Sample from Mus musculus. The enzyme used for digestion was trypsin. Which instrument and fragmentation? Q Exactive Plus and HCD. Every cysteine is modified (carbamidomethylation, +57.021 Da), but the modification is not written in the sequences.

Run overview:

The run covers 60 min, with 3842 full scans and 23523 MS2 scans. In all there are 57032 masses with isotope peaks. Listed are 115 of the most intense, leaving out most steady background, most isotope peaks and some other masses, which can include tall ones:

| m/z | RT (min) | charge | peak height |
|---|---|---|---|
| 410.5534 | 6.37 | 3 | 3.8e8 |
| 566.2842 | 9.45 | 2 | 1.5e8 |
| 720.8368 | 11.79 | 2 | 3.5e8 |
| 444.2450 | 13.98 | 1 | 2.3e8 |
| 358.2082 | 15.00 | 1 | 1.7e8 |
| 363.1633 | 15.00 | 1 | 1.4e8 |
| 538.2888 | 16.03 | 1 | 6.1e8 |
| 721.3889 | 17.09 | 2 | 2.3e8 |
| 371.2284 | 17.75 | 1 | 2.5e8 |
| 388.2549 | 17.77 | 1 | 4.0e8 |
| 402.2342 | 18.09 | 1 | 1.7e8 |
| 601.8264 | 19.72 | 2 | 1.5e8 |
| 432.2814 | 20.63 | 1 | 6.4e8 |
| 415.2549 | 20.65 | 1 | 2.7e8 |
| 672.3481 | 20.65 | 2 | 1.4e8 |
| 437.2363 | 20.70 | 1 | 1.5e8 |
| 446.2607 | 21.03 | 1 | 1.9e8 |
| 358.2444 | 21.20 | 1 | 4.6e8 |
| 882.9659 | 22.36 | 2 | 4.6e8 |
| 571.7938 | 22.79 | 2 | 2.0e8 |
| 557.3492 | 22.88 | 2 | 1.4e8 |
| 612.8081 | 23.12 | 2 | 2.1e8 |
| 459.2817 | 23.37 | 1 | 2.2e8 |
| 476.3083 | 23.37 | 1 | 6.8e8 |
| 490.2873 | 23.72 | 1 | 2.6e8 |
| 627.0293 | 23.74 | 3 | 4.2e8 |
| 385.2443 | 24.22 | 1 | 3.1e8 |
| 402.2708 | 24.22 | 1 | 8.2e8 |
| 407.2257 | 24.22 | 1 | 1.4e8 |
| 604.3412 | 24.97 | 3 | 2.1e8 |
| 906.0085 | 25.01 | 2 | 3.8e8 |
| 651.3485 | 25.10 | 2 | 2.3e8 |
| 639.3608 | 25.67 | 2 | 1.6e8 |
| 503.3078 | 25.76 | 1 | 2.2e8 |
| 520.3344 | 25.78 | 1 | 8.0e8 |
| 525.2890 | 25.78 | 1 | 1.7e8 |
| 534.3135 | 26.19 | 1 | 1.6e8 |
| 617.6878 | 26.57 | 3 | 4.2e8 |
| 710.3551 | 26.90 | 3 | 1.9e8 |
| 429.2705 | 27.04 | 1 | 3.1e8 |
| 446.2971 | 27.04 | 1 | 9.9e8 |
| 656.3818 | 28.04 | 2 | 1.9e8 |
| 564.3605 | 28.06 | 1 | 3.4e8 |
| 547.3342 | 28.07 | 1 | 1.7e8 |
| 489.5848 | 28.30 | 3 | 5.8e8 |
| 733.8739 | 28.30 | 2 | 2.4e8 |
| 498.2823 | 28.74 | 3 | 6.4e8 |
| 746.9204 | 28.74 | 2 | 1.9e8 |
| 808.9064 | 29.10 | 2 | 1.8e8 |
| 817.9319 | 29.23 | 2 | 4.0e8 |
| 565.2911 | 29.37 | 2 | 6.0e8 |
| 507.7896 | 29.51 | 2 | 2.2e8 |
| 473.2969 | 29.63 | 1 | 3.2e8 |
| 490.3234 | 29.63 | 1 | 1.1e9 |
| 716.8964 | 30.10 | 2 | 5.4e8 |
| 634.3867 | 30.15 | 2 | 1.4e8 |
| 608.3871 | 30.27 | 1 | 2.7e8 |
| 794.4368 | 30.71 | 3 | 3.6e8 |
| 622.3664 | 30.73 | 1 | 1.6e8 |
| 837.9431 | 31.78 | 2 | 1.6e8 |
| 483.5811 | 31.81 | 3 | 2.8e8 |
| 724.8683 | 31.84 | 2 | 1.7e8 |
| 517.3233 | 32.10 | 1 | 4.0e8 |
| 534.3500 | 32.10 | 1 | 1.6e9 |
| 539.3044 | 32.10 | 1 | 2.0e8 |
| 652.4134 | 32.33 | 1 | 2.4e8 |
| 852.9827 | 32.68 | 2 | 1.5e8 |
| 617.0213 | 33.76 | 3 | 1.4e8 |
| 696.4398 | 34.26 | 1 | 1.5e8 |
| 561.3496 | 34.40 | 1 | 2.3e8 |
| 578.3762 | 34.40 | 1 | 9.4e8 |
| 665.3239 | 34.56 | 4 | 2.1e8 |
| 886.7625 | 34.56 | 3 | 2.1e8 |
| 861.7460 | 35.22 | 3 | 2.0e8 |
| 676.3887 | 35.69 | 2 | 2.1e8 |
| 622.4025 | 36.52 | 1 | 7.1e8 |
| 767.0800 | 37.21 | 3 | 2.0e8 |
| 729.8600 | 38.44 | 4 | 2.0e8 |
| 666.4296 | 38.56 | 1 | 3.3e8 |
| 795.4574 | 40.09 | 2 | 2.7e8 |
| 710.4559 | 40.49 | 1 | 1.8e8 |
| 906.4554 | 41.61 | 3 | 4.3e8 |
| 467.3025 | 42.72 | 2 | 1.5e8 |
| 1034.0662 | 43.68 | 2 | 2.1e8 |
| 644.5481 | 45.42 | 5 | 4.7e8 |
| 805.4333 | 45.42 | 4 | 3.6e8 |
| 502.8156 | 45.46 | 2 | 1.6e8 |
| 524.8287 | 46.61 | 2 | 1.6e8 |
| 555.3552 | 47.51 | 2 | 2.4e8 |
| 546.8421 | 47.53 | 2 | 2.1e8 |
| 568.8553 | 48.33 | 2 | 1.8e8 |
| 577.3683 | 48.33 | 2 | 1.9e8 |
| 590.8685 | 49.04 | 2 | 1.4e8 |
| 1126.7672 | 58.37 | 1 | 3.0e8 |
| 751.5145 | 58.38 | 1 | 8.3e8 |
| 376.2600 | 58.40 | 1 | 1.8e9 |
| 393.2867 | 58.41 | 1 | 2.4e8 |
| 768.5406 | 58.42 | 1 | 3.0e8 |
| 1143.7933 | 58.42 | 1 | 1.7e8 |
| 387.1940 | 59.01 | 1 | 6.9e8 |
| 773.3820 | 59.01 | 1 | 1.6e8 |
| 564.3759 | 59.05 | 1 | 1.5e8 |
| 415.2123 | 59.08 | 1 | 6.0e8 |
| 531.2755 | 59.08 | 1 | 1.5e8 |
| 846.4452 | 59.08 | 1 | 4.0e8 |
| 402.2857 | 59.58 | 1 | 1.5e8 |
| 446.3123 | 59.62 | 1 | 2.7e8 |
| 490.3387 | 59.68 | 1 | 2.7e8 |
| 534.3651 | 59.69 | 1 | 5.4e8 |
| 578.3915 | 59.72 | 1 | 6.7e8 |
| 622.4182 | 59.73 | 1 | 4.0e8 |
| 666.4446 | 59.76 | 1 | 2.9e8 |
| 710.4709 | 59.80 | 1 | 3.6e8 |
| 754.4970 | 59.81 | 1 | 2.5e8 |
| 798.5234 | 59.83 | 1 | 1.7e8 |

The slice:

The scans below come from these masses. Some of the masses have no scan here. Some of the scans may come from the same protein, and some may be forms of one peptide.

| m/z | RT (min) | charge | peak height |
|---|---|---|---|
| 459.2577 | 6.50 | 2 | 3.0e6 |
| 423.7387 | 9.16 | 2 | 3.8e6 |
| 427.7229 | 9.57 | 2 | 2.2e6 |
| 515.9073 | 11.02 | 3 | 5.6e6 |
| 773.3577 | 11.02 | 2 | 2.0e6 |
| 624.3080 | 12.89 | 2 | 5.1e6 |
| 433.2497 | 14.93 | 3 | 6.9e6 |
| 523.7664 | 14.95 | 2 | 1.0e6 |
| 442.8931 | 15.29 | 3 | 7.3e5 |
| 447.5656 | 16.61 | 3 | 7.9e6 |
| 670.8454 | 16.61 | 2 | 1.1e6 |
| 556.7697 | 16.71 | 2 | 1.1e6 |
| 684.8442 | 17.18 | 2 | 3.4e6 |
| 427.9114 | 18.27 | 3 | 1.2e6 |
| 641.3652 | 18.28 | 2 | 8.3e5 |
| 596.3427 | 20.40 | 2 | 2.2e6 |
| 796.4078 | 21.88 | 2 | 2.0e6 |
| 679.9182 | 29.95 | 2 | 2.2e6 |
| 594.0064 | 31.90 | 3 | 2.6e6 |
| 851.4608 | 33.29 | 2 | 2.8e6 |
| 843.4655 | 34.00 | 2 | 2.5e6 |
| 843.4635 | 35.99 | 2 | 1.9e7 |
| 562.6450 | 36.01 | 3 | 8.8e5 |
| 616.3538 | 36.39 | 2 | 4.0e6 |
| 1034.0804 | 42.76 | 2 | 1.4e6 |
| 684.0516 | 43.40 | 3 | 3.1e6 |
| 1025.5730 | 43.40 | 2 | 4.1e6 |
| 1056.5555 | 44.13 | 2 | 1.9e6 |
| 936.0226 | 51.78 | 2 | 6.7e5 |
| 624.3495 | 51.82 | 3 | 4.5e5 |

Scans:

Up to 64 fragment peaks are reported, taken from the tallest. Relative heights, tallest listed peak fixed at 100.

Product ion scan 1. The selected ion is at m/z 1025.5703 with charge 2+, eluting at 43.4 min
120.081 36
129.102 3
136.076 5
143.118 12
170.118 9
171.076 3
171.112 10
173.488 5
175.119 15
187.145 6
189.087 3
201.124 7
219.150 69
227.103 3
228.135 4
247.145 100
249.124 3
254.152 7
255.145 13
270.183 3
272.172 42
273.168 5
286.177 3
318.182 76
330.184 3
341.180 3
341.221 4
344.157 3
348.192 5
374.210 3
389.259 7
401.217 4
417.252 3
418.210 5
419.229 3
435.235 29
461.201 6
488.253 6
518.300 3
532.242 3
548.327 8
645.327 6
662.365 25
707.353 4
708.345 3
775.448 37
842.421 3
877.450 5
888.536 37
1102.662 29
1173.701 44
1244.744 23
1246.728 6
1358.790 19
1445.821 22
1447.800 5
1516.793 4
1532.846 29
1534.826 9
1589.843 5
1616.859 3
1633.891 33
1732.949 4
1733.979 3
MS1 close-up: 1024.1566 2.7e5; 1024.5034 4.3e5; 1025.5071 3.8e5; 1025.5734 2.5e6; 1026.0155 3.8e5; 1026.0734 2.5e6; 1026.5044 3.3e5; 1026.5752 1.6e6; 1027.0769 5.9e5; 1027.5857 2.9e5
Peak identities: y1 +R 175.12; y2 +P 272.17; y3 +Y 435.24; y4 +L 548.33; y5 +N 662.37; y6 +L 775.45; y7 +I 888.54; y8 +K(hib) 1102.66; y9 +A 1173.70; y10 +A 1244.74; y11 +N 1358.79; y12 +S 1445.82; y13 +S 1532.85; y14 +T 1633.89; y15 +V 1732.95; b2 +FV 247.15; b3 +A 318.18; b4 +V 417.25; b5 +T 518.30; b9 877.45; y2-NH3 255.15; y3-NH3 418.21; y14-NH3 1616.86; a2 219.15; a4 389.26; internal-VA-CO 143.12; internal-TS-H2O 171.08; internal-VA 171.11; internal-TS 189.09; internal-VT 201.12; internal-LN 228.14; internal-VAV 270.18; internal-AK(hib) 286.18; internal-ILN 341.22; internal-SNAA 344.16; internal-LYP 374.21; internal-NLYP 488.25; imm(F) 120.08; imm(Y) 136.08
First choice: FVAVTSSNAAK(hib)ILNLYPR (high)
From: Dihydropyrimidinase-related protein 5 (Dpysl5, Q9EQF6)

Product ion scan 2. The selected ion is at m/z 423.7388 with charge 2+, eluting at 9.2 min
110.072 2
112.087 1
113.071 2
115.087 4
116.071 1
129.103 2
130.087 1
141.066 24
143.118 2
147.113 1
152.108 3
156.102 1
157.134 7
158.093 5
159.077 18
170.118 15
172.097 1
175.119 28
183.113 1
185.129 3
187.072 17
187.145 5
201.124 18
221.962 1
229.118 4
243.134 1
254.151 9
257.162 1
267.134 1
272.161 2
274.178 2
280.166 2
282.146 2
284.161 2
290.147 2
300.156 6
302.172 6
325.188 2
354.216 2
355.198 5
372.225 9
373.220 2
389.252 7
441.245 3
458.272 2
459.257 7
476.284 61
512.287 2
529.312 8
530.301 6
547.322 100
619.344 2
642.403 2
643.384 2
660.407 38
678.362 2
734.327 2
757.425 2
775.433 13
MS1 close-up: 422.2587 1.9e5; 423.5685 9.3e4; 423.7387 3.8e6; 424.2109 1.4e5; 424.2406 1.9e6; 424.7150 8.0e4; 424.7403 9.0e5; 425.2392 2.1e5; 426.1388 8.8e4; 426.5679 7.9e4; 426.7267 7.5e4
Peak identities: y1 +R 175.12; y2 +K(hib) 389.25; y3 +S 476.28; y4 +A 547.32; y5 +L 660.41; y6 +D 775.43; b2 +AD 187.07; b3 +L 300.16; y1-NH3 158.09; y2-NH3 372.23; y3-H2O 458.27; y3-NH3 459.26; y4-H2O 529.31; y5-NH3 643.38; y6-H2O 757.43; b3-H2O 282.15; a2 159.08; a3 272.16; internal-LA-CO 157.13; internal-LA 185.13; internal-DL-CO 201.12; internal-DL 229.12; internal-SK(hib)-CO 274.18; internal-SK(hib)-H2O 284.16; internal-SK(hib) 302.17; imm(R-NH3) 112.09
First choice: ADLASK(hib)R (high)
From: Ras-related protein Rab-5C (Rab5c, P35278)

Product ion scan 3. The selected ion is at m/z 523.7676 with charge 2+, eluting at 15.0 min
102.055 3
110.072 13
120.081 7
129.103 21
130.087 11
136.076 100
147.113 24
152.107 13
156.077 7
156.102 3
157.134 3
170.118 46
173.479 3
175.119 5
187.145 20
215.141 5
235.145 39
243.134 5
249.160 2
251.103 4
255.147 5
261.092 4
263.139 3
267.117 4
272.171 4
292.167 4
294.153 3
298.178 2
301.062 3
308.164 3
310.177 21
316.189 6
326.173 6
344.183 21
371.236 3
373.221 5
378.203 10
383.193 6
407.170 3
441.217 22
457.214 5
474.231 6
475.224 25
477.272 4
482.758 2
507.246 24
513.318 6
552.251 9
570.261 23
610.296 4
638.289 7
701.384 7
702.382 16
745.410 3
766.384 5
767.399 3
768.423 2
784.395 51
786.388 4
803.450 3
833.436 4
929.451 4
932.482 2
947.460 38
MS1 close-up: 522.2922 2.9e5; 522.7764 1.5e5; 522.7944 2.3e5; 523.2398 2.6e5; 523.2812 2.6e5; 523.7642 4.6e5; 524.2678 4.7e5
Peak identities: y1 +K 147.11; y2 +Y 310.18; y3 +M 441.22; y4 +E 570.26; y5 +K(hib) 784.40; y6 +Y 947.46; y6^2 474.23; b2 +VY 263.14; b3 +K(hib) 477.27; y1-H2O 129.10; y1-NH3 130.09; y2-H2O 292.17; y4-H2O 552.25; y5-H2O 766.38; y6-H2O 929.45; a2 235.15; internal-EM 261.09; internal-K(hib)E-CO 316.19; internal-K(hib)E-H2O 326.17; internal-K(hib)E 344.18; internal-YK(hib) 378.20; internal-K(hib)EM-H2O 457.21; internal-K(hib)EM 475.22; internal-YK(hib)E 507.25; internal-YK(hib)EM 638.29; imm(E) 102.06; imm(Y) 136.08
First choice: VYK(hib)EMYK (high)
From: Annexin A2 (Anxa2, P07356)

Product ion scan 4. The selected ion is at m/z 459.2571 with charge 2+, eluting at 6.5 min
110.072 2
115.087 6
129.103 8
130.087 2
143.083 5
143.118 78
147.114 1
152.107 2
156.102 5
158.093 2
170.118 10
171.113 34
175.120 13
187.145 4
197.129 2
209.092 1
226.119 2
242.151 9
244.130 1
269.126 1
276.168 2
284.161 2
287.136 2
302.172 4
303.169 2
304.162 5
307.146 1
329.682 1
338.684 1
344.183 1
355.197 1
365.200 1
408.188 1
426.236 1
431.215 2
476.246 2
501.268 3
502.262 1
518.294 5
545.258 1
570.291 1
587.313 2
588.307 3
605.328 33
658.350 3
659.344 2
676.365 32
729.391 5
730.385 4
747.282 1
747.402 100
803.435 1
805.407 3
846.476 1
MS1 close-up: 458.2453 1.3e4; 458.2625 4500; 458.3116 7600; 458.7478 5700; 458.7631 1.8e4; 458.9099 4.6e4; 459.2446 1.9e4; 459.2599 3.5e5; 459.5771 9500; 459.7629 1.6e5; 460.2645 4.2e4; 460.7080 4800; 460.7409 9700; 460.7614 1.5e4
Peak identities: y1 +R 175.12; y2 +E 304.16; y3 +K(hib) 518.29; y4 +S 605.33; y4^2 303.17; y5 +A 676.37; y5^2 338.68; y6 +A 747.40; y7 +V 846.48; b2 +AV 171.11; b3 +A 242.15; y1-NH3 158.09; y2-NH3 287.14; y3-NH3 501.27; y4-H2O 587.31; y4-NH3 588.31; y5-H2O 658.35; y5-NH3 659.34; y5-H2O^2 329.68; y6-H2O 729.39; y6-H2O^2 365.20; a2 143.12; internal-AA-CO 115.09; internal-AA 143.08; internal-SK(hib)-H2O 284.16; internal-SK(hib) 302.17; internal-K(hib)E 344.18; internal-SK(hib)E 431.22
First choice: AVAASK(hib)ER (high)
From: Histone H1.2 (H1-2, P15864) (or a close relative)

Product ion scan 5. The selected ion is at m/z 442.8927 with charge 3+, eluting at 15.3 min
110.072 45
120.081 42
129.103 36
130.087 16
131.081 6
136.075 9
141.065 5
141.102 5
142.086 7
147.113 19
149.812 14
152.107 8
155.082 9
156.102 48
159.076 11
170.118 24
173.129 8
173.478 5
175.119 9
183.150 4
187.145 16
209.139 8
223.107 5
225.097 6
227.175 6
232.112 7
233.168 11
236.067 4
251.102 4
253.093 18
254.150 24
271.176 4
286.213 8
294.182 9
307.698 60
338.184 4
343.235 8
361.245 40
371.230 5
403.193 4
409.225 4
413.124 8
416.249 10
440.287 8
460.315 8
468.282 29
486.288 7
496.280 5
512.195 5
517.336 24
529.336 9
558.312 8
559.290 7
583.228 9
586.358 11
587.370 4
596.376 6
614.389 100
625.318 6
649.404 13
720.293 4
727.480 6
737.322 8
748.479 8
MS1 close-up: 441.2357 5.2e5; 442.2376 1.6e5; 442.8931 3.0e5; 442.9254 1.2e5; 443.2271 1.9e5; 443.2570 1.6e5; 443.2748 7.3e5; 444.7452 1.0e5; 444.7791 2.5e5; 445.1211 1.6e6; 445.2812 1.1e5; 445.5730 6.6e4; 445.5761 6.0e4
Peak identities: y1 +K 147.11; y2 +F 294.18; b2 +DH 253.09; b3 +C 413.12; b4 +V 512.20; b5 +A 583.23; b6 +H 720.29; y1-H2O 129.10; y1-NH3 130.09; a2 225.10; imm(H) 110.07; imm(F) 120.08
First choice: DHCVAHK(lac)LFK (moderate)
From: Cytochrome b-c1 complex subunit 6, mitochondrial (Uqcrh, P99028), if the peptide is right

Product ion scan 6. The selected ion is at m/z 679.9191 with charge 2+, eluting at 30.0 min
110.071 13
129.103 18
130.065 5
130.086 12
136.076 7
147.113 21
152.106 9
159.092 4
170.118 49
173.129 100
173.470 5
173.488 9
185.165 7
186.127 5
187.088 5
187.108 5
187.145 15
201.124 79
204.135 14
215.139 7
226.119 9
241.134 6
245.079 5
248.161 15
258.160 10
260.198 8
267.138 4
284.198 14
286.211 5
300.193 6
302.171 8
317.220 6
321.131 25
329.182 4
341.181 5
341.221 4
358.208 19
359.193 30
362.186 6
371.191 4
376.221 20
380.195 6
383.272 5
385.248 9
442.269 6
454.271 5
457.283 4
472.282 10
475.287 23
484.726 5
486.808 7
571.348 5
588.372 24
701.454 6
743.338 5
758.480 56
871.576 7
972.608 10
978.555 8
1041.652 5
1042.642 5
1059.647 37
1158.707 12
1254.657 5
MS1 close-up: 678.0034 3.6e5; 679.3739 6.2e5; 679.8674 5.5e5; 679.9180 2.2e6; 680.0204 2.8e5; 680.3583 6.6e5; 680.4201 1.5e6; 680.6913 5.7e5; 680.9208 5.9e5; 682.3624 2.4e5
Peak identities: y1 +K 147.11; y2 +T 248.16; y3 +Q 376.22; y4 +V 475.29; y5 +L 588.37; y6 +I 701.45; y7 +G 758.48; y8 +K(hib) 972.61; y8^2 486.81; y9 +S 1059.65; y10 +V 1158.71; b2 +SL 201.12; b3 +V 300.19; y1-H2O 129.10; y1-NH3 130.09; y3-H2O 358.21; y3-NH3 359.19; y4-H2O 457.28; y5-NH3 571.35; a2 173.13; internal-VS 187.11; internal-GIL 284.20; internal-SK(hib) 302.17; internal-VQT 329.18; internal-LVQ 341.22; internal-K(hib)GI 385.25; internal-LVQT 442.27
First choice: SLVSK(hib)GILVQTK (high)
From: Histone H1.2 (H1-2, P15864)

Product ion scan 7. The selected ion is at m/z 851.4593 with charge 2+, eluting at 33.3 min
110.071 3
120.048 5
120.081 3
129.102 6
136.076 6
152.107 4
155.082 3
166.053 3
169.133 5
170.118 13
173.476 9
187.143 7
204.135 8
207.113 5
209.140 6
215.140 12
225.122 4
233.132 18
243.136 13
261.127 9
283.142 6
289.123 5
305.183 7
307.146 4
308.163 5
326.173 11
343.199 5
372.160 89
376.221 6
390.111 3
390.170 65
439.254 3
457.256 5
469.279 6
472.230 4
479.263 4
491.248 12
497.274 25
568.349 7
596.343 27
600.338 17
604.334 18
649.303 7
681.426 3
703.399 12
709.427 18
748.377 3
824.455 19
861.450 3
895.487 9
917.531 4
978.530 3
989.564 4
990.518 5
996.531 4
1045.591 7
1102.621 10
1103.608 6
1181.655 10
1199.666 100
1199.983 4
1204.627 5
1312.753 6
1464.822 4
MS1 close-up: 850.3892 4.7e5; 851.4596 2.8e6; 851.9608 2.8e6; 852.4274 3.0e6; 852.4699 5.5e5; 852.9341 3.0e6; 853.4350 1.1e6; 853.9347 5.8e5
Peak identities: y2 +GK 204.14; y3 +T 305.18; y4 +A 376.22; y5 +D 491.25; y6 +I 604.33; y7 +V 703.40; y8 +K(hib) 917.53; y10 +GA 1045.59; y11 +G 1102.62; y12 +P 1199.67; y12^2 600.34; y13 +I 1312.75; b2 +EL 243.14; b3 +M(ox) 390.17; y1-H2O 129.10; y12-H2O 1181.66; b2-H2O 225.12; b3-CH4SO 326.17; b3-H2O 372.16; b4-CH4SO 439.25; a2 215.14; internal-PG 155.08; internal-LM(ox)-CO 233.13; internal-LM(ox) 261.13; internal-PGGA 283.14; internal-GAK(hib) 343.20; internal-PGGAK(hib) 497.27; internal-PGGAK(hib)V 596.34
First choice: ELM(ox)IPGGAK(hib)VIDATGK (high)
From: Dihydropyrimidinase-related protein 5 (Dpysl5, Q9EQF6)

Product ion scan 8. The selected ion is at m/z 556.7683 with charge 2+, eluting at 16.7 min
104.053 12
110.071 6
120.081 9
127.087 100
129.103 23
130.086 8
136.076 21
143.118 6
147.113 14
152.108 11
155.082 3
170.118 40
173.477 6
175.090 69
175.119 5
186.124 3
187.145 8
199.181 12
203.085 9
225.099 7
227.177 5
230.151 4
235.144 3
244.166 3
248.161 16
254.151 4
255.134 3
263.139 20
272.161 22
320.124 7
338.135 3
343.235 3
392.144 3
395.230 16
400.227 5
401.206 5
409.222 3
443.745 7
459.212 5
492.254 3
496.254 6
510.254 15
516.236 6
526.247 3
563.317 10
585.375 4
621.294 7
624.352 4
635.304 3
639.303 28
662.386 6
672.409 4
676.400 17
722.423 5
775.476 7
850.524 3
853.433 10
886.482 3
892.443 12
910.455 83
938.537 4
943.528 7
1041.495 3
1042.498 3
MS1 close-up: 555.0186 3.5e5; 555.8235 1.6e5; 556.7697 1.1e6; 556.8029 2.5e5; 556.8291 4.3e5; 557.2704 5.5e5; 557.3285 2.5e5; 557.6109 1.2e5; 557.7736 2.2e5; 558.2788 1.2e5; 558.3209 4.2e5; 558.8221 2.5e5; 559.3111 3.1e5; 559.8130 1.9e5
Peak identities: y1 +K 147.11; y2 +T 248.16; y3 +F 395.23; y4 +D 510.25; y5 +E 639.30; y6 +K(hib) 853.43; y7 +G 910.46; y8 +M 1041.50; b2 +AM 203.09; y1-H2O 129.10; y1-NH3 130.09; y2-H2O 230.15; y5-H2O 621.29; y7-H2O 892.44; a2 175.09; internal-GK(hib)-CO 244.17; internal-GK(hib) 272.16; internal-EDF 392.14; internal-GK(hib)E 401.21; internal-K(hib)ED 459.21; imm(M) 104.05; imm(F) 120.08; y8 iso1 1042.50
First choice: AMGK(hib)EDFTK (high)
From: Dihydropyrimidinase-related protein 5 (Dpysl5, Q9EQF6)

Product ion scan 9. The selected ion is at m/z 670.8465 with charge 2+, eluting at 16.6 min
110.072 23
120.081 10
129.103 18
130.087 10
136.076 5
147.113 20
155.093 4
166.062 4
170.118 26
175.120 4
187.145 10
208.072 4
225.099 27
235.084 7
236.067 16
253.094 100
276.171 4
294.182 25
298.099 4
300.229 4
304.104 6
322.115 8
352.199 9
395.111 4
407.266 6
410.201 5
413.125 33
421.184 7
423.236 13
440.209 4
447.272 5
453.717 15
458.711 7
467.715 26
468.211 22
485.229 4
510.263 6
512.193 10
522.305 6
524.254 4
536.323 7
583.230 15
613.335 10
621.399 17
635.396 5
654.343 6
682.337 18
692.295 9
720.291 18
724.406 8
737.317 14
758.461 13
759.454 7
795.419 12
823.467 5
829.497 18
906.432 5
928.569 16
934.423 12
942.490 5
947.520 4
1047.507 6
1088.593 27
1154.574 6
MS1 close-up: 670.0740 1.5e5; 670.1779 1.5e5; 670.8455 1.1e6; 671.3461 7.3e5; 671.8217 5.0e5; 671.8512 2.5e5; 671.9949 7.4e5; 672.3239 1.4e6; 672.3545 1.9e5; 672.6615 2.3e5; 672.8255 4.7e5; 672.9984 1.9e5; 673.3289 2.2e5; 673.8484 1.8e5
Peak identities: y1 +K 147.11; y2 +F 294.18; y3 +L 407.27; y4 +K(hib) 621.40; y5 +H 758.46; y6 +A 829.50; y7 +V 928.57; y8 +C 1088.59; y9^2 +H 613.34; b2 +DH 253.09; b3 +C 413.13; b4 +V 512.19; b5 +A 583.23; b6 +H 720.29; b7 +K(hib) 934.42; b7^2 467.72; b8 +L 1047.51; b8^2 524.25; y1-H2O 129.10; y1-NH3 130.09; y2-H2O 276.17; b2-H2O 235.08; b3-H2O 395.11; b7-H2O^2 458.71; a2 225.10; a6 692.30; a7 906.43; internal-HC 298.10; internal-HK(hib) 352.20; internal-AHK(hib) 423.24; internal-VAHK(hib) 522.31; internal-AHK(hib)L 536.32; imm(H) 110.07; imm(F) 120.08
First choice: DHCVAHK(hib)LFK (high)
From: Cytochrome b-c1 complex subunit 6, mitochondrial (Uqcrh, P99028)

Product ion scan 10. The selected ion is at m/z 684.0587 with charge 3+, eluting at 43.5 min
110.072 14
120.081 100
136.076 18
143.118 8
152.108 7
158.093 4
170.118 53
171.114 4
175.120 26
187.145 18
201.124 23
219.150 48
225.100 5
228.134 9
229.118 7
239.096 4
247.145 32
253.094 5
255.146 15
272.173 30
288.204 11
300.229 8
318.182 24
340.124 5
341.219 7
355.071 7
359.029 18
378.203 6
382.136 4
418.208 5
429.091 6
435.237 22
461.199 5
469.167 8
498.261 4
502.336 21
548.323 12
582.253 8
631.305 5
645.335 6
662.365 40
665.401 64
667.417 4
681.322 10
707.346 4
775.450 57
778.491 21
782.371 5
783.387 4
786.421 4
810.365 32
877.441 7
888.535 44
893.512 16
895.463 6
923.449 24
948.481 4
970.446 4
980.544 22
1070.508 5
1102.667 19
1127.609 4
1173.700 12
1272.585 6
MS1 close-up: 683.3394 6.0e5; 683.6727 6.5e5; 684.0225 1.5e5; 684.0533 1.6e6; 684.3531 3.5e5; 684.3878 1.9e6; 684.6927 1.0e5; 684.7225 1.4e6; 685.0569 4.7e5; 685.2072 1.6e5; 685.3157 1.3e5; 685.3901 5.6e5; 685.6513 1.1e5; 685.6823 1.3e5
The same neutral mass as scan 1, in a different charge state and at about the same time. Shared peaks include that scan's y2, y3, y4, y5, y6, y7, y8 and y9.
Peak identities: y1 +R 175.12; y2 +P 272.17; y3 +Y 435.24; y4 +L 548.32; y5 +N 662.37; y6 +L 775.45; y7 +I 888.54; y8 +K(hib) 1102.67; y9 +A 1173.70; b2 +FV 247.15; b3 +A 318.18; b9 877.44; b10 +A 948.48; y1-NH3 158.09; y2-NH3 255.15; y3-NH3 418.21; y5-NH3 645.34; a2 219.15; internal-VA-CO 143.12; internal-VA 171.11; internal-VT 201.12; internal-LN 228.13; internal-ILN 341.22; imm(F) 120.08; imm(Y) 136.08
First choice: FVAVTSSNAAK(hib)ILNLYPR (high)
From: Dihydropyrimidinase-related protein 5 (Dpysl5, Q9EQF6)

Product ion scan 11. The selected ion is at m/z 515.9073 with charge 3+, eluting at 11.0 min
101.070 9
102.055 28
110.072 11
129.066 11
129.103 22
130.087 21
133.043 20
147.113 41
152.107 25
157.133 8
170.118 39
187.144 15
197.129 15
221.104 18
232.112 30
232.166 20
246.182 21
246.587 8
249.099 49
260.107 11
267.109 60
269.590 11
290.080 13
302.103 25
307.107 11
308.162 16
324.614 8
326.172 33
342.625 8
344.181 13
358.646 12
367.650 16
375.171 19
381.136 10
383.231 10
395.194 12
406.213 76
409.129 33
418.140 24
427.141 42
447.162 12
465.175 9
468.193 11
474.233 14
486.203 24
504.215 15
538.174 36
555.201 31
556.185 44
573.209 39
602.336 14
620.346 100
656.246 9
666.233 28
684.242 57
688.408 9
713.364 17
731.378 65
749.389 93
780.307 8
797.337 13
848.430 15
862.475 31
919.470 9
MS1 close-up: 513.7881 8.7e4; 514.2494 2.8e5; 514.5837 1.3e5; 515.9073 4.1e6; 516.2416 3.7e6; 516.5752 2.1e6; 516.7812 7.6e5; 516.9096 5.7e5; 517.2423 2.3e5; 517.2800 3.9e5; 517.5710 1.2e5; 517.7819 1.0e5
Peak identities: y1 +K 147.11; y2 +V 246.18; y3 +C 406.21; y4 +K(hib) 620.35; y5 +E 749.39; y6 +L 862.48; b2 +EH 267.11; b3 +C 427.14; b4 +E 556.19; b5 +Q 684.24; b5^2 342.63; y1-H2O 129.10; y1-NH3 130.09; y4-H2O 602.34; y5-H2O 731.38; b2-H2O 249.10; b3-H2O 409.13; b4-H2O 538.17; b4-H2O^2 269.59; b5-H2O 666.23; b6-NH3 780.31; a1 102.06; a5 656.25; internal-CV-CO 232.11; internal-CV 260.11; internal-CE 290.08; internal-EK(hib)-H2O 326.17; internal-EK(hib) 344.18; internal-K(hib)C 375.17; internal-CEQ 418.14; internal-EK(hib)C-H2O 486.20; internal-EK(hib)C 504.22; internal-HCEQ 555.20; imm(Q) 101.07; imm(H) 110.07; imm(C(cam)) 133.04
First choice: EHCEQLEK(hib)CVK (high)
From: Cytochrome b-c1 complex subunit 6, mitochondrial (Uqcrh, P99028)

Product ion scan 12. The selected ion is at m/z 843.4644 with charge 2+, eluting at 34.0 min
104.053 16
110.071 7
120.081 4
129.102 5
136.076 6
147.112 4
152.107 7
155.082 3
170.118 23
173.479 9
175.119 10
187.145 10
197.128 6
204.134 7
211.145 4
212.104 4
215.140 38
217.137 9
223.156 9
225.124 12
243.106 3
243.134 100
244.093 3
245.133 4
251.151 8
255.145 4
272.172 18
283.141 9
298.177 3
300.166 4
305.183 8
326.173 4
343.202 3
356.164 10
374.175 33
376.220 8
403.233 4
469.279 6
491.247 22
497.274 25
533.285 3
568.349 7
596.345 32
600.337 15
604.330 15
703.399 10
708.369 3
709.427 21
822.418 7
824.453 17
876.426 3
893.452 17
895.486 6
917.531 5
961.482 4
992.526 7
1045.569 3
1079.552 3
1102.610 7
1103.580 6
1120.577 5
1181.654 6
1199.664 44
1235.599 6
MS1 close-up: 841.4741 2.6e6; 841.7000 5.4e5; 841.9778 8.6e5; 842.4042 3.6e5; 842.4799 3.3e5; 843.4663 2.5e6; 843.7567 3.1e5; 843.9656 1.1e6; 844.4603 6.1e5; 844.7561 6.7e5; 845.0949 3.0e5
Compared with scan 7, this peptide measures about 15.99 Da lighter. The peaks in common include that scan's y4, y5, y6, y7, y8, y11, y12 and y12^2. Moved by the same mass: scan 7's b3 to 374.18.
Peak identities: y1 +K 147.11; y2 +G 204.13; y3 +T 305.18; y4 +A 376.22; y5 +D 491.25; y6 +I 604.33; y7 +V 703.40; y8 +K(hib) 917.53; y11 +GGA 1102.61; y12 +P 1199.66; y12^2 600.34; b2 +EL 243.13; b3 +M 374.18; y1-H2O 129.10; y12-H2O 1181.65; b2-H2O 225.12; b3-H2O 356.16; b10-NH3^2 533.29; a2 215.14; internal-PG 155.08; internal-IP 211.15; internal-PGG 212.10; internal-LM-CO 217.14; internal-LM 245.13; internal-PGGA 283.14; internal-PGGAK(hib) 497.27; internal-PGGAK(hib)V 596.35; imm(M) 104.05
First choice: ELMIPGGAK(hib)VIDATGK (high)
From: Dihydropyrimidinase-related protein 5 (Dpysl5, Q9EQF6)

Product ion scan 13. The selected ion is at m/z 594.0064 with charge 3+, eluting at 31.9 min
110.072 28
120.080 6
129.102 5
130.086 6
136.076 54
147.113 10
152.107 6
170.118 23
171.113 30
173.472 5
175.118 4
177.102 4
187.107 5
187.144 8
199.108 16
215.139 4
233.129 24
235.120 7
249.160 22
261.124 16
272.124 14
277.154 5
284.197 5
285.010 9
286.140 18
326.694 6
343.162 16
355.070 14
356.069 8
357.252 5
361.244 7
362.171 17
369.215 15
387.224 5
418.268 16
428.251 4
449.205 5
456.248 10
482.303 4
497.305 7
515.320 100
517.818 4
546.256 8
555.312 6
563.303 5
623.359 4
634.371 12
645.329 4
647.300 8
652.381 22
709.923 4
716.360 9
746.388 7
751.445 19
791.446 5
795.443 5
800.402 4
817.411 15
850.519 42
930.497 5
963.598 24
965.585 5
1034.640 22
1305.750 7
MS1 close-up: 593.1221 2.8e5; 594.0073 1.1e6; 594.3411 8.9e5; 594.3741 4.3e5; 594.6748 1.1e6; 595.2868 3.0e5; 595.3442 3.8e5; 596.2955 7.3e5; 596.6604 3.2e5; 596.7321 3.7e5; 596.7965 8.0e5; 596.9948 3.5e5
Peak identities: y1 +K 147.11; y2 +K(hib) 361.24; y3 +G 418.27; y4 +P 515.32; y5 +H 652.38; y5^2 326.69; y6 +V 751.45; y7 +V 850.52; y8 +I 963.60; y8^2 482.30; y9 +A 1034.64; y9^2 517.82; y12 +GDV 1305.75; y13^2 +L 709.92; y14^2 +Y 791.45; b2 +TP 199.11; b3 +Y 362.17; b6 +LGD 647.30; b8 +VA 817.41; b9 +I 930.50; y1-H2O 129.10; y1-NH3 130.09; y4-H2O 497.31; a2 171.11; internal-PY-CO 233.13; internal-HP 235.12; internal-YL-CO 249.16; internal-PY 261.12; internal-GDV 272.12; internal-YL 277.15; internal-VAI 284.20; internal-LGD 286.14; internal-GDVA 343.16; internal-PGK(hib) 369.22; internal-YLGD 449.21; internal-PYLGD 546.26; internal-PYLGDV 645.33; imm(H) 110.07; imm(Y) 136.08
First choice: TPYLGDVAIVVHPGK(hib)K (high)
From: Dihydropyrimidinase-related protein 5 (Dpysl5, Q9EQF6)

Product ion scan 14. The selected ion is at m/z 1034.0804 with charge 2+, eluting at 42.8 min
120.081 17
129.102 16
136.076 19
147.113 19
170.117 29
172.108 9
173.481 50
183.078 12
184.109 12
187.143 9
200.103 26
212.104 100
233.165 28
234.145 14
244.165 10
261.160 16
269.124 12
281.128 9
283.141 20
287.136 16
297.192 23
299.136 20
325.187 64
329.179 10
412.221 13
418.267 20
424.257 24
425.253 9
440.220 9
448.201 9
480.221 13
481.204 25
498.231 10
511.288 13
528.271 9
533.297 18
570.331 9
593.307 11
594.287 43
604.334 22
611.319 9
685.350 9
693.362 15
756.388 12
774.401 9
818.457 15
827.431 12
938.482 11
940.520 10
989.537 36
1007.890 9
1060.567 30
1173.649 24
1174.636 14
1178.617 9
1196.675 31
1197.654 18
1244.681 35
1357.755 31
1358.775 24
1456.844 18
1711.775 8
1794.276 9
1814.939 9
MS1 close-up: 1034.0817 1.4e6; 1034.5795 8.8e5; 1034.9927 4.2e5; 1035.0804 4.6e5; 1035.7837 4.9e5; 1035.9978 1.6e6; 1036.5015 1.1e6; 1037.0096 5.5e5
Peak identities: y1 +K 147.11; y2 +S 234.15; y4 +LA 418.27; y5 +D 533.30; y6 +A 604.33; y7 +K(hib) 818.46; y9 +GN 989.54; y10 +A 1060.57; y11 +L 1173.65; y12 +A 1244.68; y13 +I 1357.76; y14 +V 1456.84; b2 +QA 200.10; b3 +S 287.14; b5 +PN 498.23; b6 +I 611.32; y1-H2O 129.10; b2-NH3 183.08; b3-H2O 269.12; b5-H2O 480.22; b5-NH3 481.20; b6-H2O 593.31; b6-NH3 594.29; b7-NH3 693.36; a2 172.11; internal-SPN 299.14; internal-PNI 325.19; internal-SPNI 412.22; internal-PNIV 424.26
First choice: QASPNIVIALAGNK(hib)ADLASK (high)
From: Ras-related protein Rab-5C (Rab5c, P35278)

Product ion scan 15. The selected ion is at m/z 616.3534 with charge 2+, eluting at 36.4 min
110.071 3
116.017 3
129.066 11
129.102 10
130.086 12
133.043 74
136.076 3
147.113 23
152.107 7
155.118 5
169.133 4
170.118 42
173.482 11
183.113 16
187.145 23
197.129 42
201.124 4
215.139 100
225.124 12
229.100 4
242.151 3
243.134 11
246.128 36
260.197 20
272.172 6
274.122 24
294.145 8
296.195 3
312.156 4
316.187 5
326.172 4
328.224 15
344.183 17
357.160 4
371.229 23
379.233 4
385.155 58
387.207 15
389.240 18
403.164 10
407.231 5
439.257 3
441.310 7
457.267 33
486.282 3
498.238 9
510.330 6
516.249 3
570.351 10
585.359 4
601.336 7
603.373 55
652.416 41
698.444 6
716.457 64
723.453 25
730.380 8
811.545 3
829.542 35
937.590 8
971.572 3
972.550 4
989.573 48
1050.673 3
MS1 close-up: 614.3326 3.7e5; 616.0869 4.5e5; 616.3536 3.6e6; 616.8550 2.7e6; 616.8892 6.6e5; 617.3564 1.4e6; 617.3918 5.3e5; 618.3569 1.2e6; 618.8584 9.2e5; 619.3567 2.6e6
Peak identities: y1 +K 147.11; y2 +L 260.20; y3 +E 389.24; y4 +K(hib) 603.37; y5 +L 716.46; y6 +L 829.54; y7 +C 989.57; b2 +EI 243.13; b3 +C 403.16; b4 +L 516.25; y1-H2O 129.10; y1-NH3 130.09; y3-H2O 371.23; y4-H2O 585.36; y5-H2O 698.44; y7-NH3 972.55; y7-H2O^2 486.28; b2-H2O 225.12; b3-H2O 385.16; b4-H2O 498.24; a2 215.14; internal-IC-CO 246.13; internal-IC 274.12; internal-K(hib)E-CO 316.19; internal-K(hib)E-H2O 326.17; internal-LK(hib) 328.22; internal-K(hib)E 344.18; internal-ICL 387.21; internal-LK(hib)E-H2O 439.26; internal-LLK(hib) 441.31; internal-LK(hib)E 457.27; internal-LLK(hib)E 570.35; internal-CLLK(hib) 601.34; imm(C(cam)) 133.04
First choice: EICLLK(hib)ELK (high)
From: Cyclin-dependent kinase 5 (Cdk5, P49615)

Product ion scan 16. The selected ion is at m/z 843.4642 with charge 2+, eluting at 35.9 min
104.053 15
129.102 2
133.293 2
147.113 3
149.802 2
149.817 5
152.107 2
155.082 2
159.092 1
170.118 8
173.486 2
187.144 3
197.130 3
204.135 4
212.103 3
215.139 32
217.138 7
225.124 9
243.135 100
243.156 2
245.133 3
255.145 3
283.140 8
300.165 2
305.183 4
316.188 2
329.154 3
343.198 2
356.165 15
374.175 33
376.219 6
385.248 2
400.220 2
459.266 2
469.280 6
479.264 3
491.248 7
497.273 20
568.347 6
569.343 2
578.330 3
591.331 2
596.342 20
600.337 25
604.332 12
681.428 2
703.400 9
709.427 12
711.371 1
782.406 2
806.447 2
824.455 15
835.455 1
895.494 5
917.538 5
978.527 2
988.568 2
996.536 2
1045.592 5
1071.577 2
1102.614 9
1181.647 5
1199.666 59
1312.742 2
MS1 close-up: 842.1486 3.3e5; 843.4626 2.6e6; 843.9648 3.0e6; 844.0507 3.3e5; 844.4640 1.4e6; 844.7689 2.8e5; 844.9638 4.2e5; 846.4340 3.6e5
Same precursor as scan 12, but 2 min later. Recurring here: scan 12's y4, y5, y6, y7, y8, y11, y12 and y12^2.
Peak identities: y1 +K 147.11; y2 +G 204.14; y3 +T 305.18; y4 +A 376.22; y5 +D 491.25; y6 +I 604.33; y7 +V 703.40; y8 +K(hib) 917.54; y8^2 459.27; y9 +A 988.57; y10 +G 1045.59; y11 +G 1102.61; y12 +P 1199.67; y12^2 600.34; y13 +I 1312.74; b2 +EL 243.14; b3 +M 374.18; y1-H2O 129.10; y12-H2O 1181.65; y12-H2O^2 591.33; b2-H2O 225.12; b3-H2O 356.17; a2 215.14; internal-PG 155.08; internal-PGG 212.10; internal-LM-CO 217.14; internal-LM 245.13; internal-PGGA 283.14; internal-GAK(hib) 343.20; internal-AK(hib)V 385.25; internal-GGAK(hib) 400.22; internal-PGGAK(hib) 497.27; internal-PGGAK(hib)V 596.34; imm(M) 104.05
First choice: ELMIPGGAK(hib)VIDATGK (high)
From: Dihydropyrimidinase-related protein 5 (Dpysl5, Q9EQF6)

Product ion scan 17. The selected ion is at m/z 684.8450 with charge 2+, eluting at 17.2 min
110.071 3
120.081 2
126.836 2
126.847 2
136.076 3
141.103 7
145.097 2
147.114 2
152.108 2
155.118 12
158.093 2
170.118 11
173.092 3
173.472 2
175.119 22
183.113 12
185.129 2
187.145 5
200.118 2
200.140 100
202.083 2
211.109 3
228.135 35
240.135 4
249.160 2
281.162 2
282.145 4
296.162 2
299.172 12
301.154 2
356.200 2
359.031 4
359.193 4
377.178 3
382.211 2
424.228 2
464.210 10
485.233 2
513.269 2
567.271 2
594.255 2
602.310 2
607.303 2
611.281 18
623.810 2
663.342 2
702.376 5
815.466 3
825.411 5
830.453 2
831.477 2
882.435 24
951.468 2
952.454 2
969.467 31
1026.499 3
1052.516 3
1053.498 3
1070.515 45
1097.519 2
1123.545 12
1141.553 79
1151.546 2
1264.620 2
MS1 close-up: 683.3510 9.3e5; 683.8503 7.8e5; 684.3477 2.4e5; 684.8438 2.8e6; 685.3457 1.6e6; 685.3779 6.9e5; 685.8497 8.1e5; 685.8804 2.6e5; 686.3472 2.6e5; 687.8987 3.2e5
Peak identities: y1 +R 175.12; y3 +SD 377.18; y4 +S 464.21; y5 +F 611.28; y6 +K(hib) 825.41; y7 +G 882.44; y8 +S 969.47; y8^2 485.23; y9 +T 1070.52; y10 +A 1141.55; b2 +NI 228.14; b3 +A 299.17; y1-NH3 158.09; y5-NH3 594.26; y10-H2O 1123.55; b2-NH3 211.11; b3-H2O 281.16; b3-NH3 282.15; b4-H2O 382.21; a2 200.14; internal-AT-CO 145.10; internal-AT 173.09; internal-IA 185.13; internal-SGK(hib) 359.19; imm(F) 120.08
First choice: NIATSGK(hib)FSSDR (high)
From: Glycogen phosphorylase, muscle form (Pygm, Q9WUB3)

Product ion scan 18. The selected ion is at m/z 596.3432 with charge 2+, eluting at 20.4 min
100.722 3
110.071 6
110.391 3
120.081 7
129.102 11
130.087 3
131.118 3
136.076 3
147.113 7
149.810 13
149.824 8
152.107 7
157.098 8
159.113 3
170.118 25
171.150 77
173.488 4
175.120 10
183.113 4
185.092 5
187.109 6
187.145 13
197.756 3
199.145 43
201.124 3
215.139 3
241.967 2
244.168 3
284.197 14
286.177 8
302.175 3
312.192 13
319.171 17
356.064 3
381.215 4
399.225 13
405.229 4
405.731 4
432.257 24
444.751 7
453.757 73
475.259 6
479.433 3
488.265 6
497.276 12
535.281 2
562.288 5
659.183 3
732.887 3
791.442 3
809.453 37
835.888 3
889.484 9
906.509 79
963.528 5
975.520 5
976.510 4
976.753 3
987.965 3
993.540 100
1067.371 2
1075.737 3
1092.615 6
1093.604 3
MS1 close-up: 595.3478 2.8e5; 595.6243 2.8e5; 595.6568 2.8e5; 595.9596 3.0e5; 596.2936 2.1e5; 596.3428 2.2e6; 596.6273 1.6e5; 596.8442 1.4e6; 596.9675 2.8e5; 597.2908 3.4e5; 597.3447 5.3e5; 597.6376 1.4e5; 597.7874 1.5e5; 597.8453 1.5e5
Peak identities: y1 +R 175.12; y3 +GS 319.17; y4 +L 432.26; y6 +K(hib)Y 809.45; y6^2 405.23; y7 +P 906.51; y7^2 453.76; y8 +S 993.54; y8^2 497.28; y9 +V 1092.62; b2 +VV 199.15; b3 +S 286.18; y6-H2O 791.44; y7-NH3 889.48; y7-H2O^2 444.75; y8-H2O 975.52; y8-NH3 976.51; y8-H2O^2 488.27; a2 171.15; internal-SP-CO 157.10; internal-VS-CO 159.11; internal-SP 185.09; internal-VS 187.11; internal-PK(hib)-CO 284.20; internal-PK(hib) 312.19; internal-SPK(hib)-H2O 381.22; internal-SPK(hib) 399.23; internal-PK(hib)Y 475.26; internal-SPK(hib)Y 562.29; imm(Y) 136.08
First choice: VVSPK(hib)YLGSR (high)
From: ADP-ribosylation factor-binding protein GGA1 (Gga1, Q8R0H9)

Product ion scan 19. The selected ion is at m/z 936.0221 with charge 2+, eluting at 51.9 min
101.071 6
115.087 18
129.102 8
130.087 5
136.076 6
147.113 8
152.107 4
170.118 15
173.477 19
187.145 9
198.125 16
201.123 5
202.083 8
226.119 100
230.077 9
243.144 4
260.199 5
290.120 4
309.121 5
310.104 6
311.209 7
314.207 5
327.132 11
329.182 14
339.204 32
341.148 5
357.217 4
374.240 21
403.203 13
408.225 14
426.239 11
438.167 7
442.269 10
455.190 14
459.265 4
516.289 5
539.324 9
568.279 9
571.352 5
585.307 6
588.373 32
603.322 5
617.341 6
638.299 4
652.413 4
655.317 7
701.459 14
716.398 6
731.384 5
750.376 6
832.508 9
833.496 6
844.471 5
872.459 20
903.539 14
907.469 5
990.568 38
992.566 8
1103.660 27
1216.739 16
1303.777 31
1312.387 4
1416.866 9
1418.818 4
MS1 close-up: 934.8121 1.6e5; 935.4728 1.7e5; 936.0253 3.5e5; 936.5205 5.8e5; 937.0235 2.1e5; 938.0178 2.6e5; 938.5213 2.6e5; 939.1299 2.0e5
Peak identities: y1 +K 147.11; y2 +L 260.20; y3 +N 374.24; y4 +K(hib) 588.37; y5 +I 701.46; y6 +M 832.51; y7 +A 903.54; y8 +S 990.57; y9 +I 1103.66; y10 +L 1216.74; y11 +S 1303.78; y12 +L 1416.87; b2 +ND 230.08; b3 +P 327.13; b4 +Q 455.19; b5 +L 568.28; b6 +S 655.32; y1-H2O 129.10; y1-NH3 130.09; y3-NH3 357.22; y4-NH3 571.35; b3-H2O 309.12; b3-NH3 310.10; b4-NH3 438.17; b7-H2O 750.38; a2 202.08; internal-PQ-CO 198.13; internal-LS 201.12; internal-PQ 226.12; internal-SAM 290.12; internal-LSL 314.21; internal-K(hib)N 329.18; internal-PQL 339.20; internal-DPQ 341.15; internal-ISAM 403.20; internal-PQLS 426.24; internal-IK(hib)N 442.27; internal-MIK(hib) 459.27; internal-PQLSL 539.32; imm(Q) 101.07
First choice: NDPQLSLISAMIK(hib)NLK (high)
From: Signal transducing adapter molecule 1 (Stam, P70297)

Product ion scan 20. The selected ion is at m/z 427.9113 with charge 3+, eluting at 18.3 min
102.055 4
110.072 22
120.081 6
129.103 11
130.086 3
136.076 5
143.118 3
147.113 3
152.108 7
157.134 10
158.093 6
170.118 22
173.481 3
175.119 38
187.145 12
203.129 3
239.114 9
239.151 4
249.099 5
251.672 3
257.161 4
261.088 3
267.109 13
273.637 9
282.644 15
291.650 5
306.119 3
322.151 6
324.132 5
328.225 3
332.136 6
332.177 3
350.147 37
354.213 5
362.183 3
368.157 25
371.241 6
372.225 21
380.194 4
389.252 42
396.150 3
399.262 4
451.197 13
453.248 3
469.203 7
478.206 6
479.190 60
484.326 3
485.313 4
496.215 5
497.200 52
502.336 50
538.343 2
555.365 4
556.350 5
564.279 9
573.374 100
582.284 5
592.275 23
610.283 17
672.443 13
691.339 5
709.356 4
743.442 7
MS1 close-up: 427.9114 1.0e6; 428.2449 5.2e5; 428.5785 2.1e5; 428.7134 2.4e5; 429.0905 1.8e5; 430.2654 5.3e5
Peak identities: y1 +R 175.12; y2 +K(hib) 389.25; y3 +L 502.34; y3^2 251.67; y4 +A 573.37; y5 +V 672.44; b3 +ETH 368.16; b4 +E 497.20; b5 +I 610.28; b6 +V 709.36; y1-NH3 158.09; y2-H2O 371.24; y2-NH3 372.23; y3-H2O 484.33; y3-NH3 485.31; y4-H2O 555.37; y4-NH3 556.35; b3-H2O 350.15; b4-H2O 479.19; b5-H2O 592.28; b6-H2O 691.34; a1 102.06; a4 469.20; internal-TH 239.11; internal-HE-H2O 249.10; internal-HE 267.11; internal-LK(hib) 328.23; internal-HEI-H2O 362.18; internal-HEI 380.19; internal-ALK(hib) 399.26; imm(H) 110.07
First choice: ETHEIVALK(hib)R (high)
From: Cyclin-dependent kinase 5 (Cdk5, P49615)

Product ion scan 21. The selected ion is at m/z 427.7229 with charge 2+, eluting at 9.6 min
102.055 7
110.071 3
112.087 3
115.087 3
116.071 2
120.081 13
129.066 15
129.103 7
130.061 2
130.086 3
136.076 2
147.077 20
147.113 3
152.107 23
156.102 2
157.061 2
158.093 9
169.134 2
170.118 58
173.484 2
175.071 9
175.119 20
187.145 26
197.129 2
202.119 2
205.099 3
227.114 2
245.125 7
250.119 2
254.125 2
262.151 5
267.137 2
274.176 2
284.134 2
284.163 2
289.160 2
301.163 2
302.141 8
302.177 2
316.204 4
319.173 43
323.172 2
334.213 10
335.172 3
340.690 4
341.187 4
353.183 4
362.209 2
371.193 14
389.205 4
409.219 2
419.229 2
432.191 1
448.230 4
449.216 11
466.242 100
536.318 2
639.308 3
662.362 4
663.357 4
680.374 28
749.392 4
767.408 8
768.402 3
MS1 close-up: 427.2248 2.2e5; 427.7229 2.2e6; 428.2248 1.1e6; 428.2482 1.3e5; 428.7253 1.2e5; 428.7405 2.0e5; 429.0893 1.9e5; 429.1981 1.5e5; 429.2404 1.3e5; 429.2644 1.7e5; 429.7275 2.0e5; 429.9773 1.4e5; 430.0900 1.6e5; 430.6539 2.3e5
Peak identities: y1 +R 175.12; y2 +S 262.15; y3 +G 319.17; y4 +F 466.24; y5 +K(hib) 680.37; y5^2 340.69; y6 +S 767.41; b2 +SS 175.07; b3 +K(hib) 389.21; y1-NH3 158.09; y2-NH3 245.13; y3-H2O 301.16; y4-H2O 448.23; y4-NH3 449.22; y5-H2O 662.36; y6-H2O 749.39; b2-H2O 157.06; b3-H2O 371.19; a2 147.08; internal-FG 205.10; internal-K(hib)F-CO 334.21; internal-K(hib)F 362.21; internal-K(hib)FG 419.23; imm(R-NH3) 112.09; imm(F) 120.08
First choice: SSK(hib)FGSR (high)
From: Glycogen phosphorylase, muscle form (Pygm, Q9WUB3)

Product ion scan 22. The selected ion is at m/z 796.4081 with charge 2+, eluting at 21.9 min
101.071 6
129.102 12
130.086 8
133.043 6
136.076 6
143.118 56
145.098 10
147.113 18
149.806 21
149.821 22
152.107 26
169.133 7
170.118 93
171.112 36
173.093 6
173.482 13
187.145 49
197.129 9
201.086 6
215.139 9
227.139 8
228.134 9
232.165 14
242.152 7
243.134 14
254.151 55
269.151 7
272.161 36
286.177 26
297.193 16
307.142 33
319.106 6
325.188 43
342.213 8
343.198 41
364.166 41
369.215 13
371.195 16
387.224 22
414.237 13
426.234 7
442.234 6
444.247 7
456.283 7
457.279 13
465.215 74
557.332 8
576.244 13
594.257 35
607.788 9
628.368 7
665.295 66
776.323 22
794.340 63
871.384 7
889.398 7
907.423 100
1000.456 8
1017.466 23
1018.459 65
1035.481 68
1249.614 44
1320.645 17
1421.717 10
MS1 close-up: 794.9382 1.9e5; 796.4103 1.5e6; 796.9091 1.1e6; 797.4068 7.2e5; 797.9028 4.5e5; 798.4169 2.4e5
Peak identities: y1 +K 147.11; y2 +C 307.14; y3 +G 364.17; y4 +T 465.22; y5 +E 594.26; y6 +A 665.30; y7 +E 794.34; y8 +L 907.42; y9 +Q 1035.48; y10 +K(hib) 1249.61; y11 +A 1320.65; b2 +GL 171.11; b3 +T 272.16; b4 +A 343.20; b5 +K(hib) 557.33; y1-H2O 129.10; y1-NH3 130.09; y5-H2O 576.24; y7-H2O 776.32; y9-H2O 1017.47; y9-NH3 1018.46; b3-H2O 254.15; b4-H2O 325.19; a2 143.12; internal-TA-CO 145.10; internal-TA 173.09; internal-LT-CO 187.15; internal-LT-H2O 197.13; internal-EA 201.09; internal-LT 215.14; internal-QL 242.15; internal-LE 243.13; internal-AK(hib) 286.18; internal-TGC 319.11; internal-TAK(hib)-H2O 369.22; internal-QLE 371.20; internal-TAK(hib) 387.22; internal-AK(hib)Q 414.24; internal-QLEA 442.23; internal-K(hib)QL 456.28; imm(Q) 101.07; imm(C(cam)) 133.04
First choice: GLTAK(hib)QLEAETGCK (high)
From: KH domain-containing RNA-binding protein QKI (Qki, Q9QYS9)

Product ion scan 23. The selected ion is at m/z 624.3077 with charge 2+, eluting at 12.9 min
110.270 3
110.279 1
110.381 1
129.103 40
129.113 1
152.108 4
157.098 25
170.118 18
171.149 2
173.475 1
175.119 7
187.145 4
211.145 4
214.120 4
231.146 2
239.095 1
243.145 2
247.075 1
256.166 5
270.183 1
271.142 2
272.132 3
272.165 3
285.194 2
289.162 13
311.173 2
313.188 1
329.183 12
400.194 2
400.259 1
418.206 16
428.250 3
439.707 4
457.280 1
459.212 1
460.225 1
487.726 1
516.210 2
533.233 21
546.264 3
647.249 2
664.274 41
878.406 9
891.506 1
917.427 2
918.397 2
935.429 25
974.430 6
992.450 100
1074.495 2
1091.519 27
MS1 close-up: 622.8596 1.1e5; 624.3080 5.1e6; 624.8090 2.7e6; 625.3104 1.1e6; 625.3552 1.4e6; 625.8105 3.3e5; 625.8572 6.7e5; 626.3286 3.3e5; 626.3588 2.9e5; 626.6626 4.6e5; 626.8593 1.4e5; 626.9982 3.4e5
Peak identities: y1 +R 175.12; y2 +N 289.16; y3 +E 418.21; y4 +D 533.23; y5 +M 664.27; y6 +K(hib) 878.41; y6^2 439.71; y7 +G 935.43; y8 +G 992.45; y9 +V 1091.52; y9^2 546.26; b2 +GV 157.10; b3 +V 256.17; b4 +G 313.19; y3-H2O 400.19; y4-NH3 516.21; y5-NH3 647.25; y7-NH3 918.40; y7-H2O^2 459.21; y8-H2O 974.43; y8-H2O^2 487.73; y9-NH3 1074.50; a2 129.10; a4 285.19; internal-VGG 214.12; internal-MD 247.08; internal-GGK(hib) 329.18; internal-VGGK(hib) 428.25; internal-GGK(hib)M 460.23; imm(R) 129.11
First choice: GVVGGK(hib)MDENR (high)
From: Dihydropyrimidinase-related protein 5 (Dpysl5, Q9EQF6)

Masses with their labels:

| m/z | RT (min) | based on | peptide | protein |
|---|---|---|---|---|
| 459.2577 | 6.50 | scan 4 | AVAASK(hib)ER | H1-2 (or a close relative) |
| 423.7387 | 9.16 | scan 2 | ADLASK(hib)R | Rab5c |
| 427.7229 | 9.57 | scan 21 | SSK(hib)FGSR | Pygm |
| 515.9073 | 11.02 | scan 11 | EHCEQLEK(hib)CVK | Uqcrh |
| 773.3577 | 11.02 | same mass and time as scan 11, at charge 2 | EHCEQLEK(hib)CVK | Uqcrh |
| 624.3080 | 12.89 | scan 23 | GVVGGK(hib)MDENR | Dpysl5 |
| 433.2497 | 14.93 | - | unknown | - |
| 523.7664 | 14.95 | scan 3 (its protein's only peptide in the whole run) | VYK(hib)EMYK | Anxa2 (rests on one peptide) |
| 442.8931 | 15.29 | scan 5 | DHCVAHK(lac)LFK (uncertain) | Uqcrh, if the peptide is right |
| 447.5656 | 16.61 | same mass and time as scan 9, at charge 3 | DHCVAHK(hib)LFK | Uqcrh |
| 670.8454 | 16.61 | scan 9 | DHCVAHK(hib)LFK | Uqcrh |
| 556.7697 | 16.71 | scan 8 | AMGK(hib)EDFTK | Dpysl5 |
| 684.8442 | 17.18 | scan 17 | NIATSGK(hib)FSSDR | Pygm |
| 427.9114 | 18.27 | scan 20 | ETHEIVALK(hib)R | Cdk5 |
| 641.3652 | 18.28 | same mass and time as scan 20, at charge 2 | ETHEIVALK(hib)R | Cdk5 |
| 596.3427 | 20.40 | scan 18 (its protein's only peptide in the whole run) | VVSPK(hib)YLGSR | Gga1 (rests on one peptide) |
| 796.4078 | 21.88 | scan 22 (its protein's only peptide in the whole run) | GLTAK(hib)QLEAETGCK | Qki (rests on one peptide) |
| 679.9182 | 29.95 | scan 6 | SLVSK(hib)GILVQTK | H1-2 |
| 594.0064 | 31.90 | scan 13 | TPYLGDVAIVVHPGK(hib)K | Dpysl5 |
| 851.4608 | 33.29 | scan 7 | ELM(ox)IPGGAK(hib)VIDATGK | Dpysl5 |
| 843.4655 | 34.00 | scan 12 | ELMIPGGAK(hib)VIDATGK | Dpysl5 |
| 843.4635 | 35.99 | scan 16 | ELMIPGGAK(hib)VIDATGK | Dpysl5 |
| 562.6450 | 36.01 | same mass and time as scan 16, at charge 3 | ELMIPGGAK(hib)VIDATGK | Dpysl5 |
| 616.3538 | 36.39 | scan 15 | EICLLK(hib)ELK | Cdk5 |
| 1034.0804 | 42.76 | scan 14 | QASPNIVIALAGNK(hib)ADLASK | Rab5c |
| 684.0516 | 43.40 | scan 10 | FVAVTSSNAAK(hib)ILNLYPR | Dpysl5 |
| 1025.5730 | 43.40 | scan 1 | FVAVTSSNAAK(hib)ILNLYPR | Dpysl5 |
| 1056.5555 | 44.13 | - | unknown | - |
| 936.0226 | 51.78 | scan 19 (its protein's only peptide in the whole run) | NDPQLSLISAMIK(hib)NLK | Stam (rests on one peptide) |
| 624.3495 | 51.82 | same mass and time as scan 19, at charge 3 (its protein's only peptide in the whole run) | NDPQLSLISAMIK(hib)NLK | Stam (rests on one peptide) |

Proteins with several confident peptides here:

- Scans 1, 7, 8, 10, 12, 13, 16 and 23: 5 peptides of Dihydropyrimidinase-related protein 5 (Dpysl5, Q9EQF6). These scans cover residues 41-56, 335-343, 362-390 and 490-505 of its 564 residues.
- Scans 2 and 14: 2 peptides of Ras-related protein Rab-5C (Rab5c, P35278). These scans cover residues 122-142 of its 216 residues.
- Scans 4 and 6: 2 peptides of Histone H1.2 (H1-2, P15864). These scans cover residues 47-54 and 86-97 of its 212 residues. 1 of the peptides could also come from a close relative.
- Scans 9 and 11: 2 peptides of Cytochrome b-c1 complex subunit 6, mitochondrial (Uqcrh, P99028). These scans cover residues 33-43 and 77-86 of its 89 residues. Scan 5 may belong here too.
- Scans 15 and 20: 2 peptides of Cyclin-dependent kinase 5 (Cdk5, P49615). These scans cover residues 25-34 and 51-59 of its 292 residues.
- Scans 17 and 21: 2 peptides of Glycogen phosphorylase, muscle form (Pygm, Q9WUB3). These scans cover residues 314-320 and 805-816 of its 842 residues.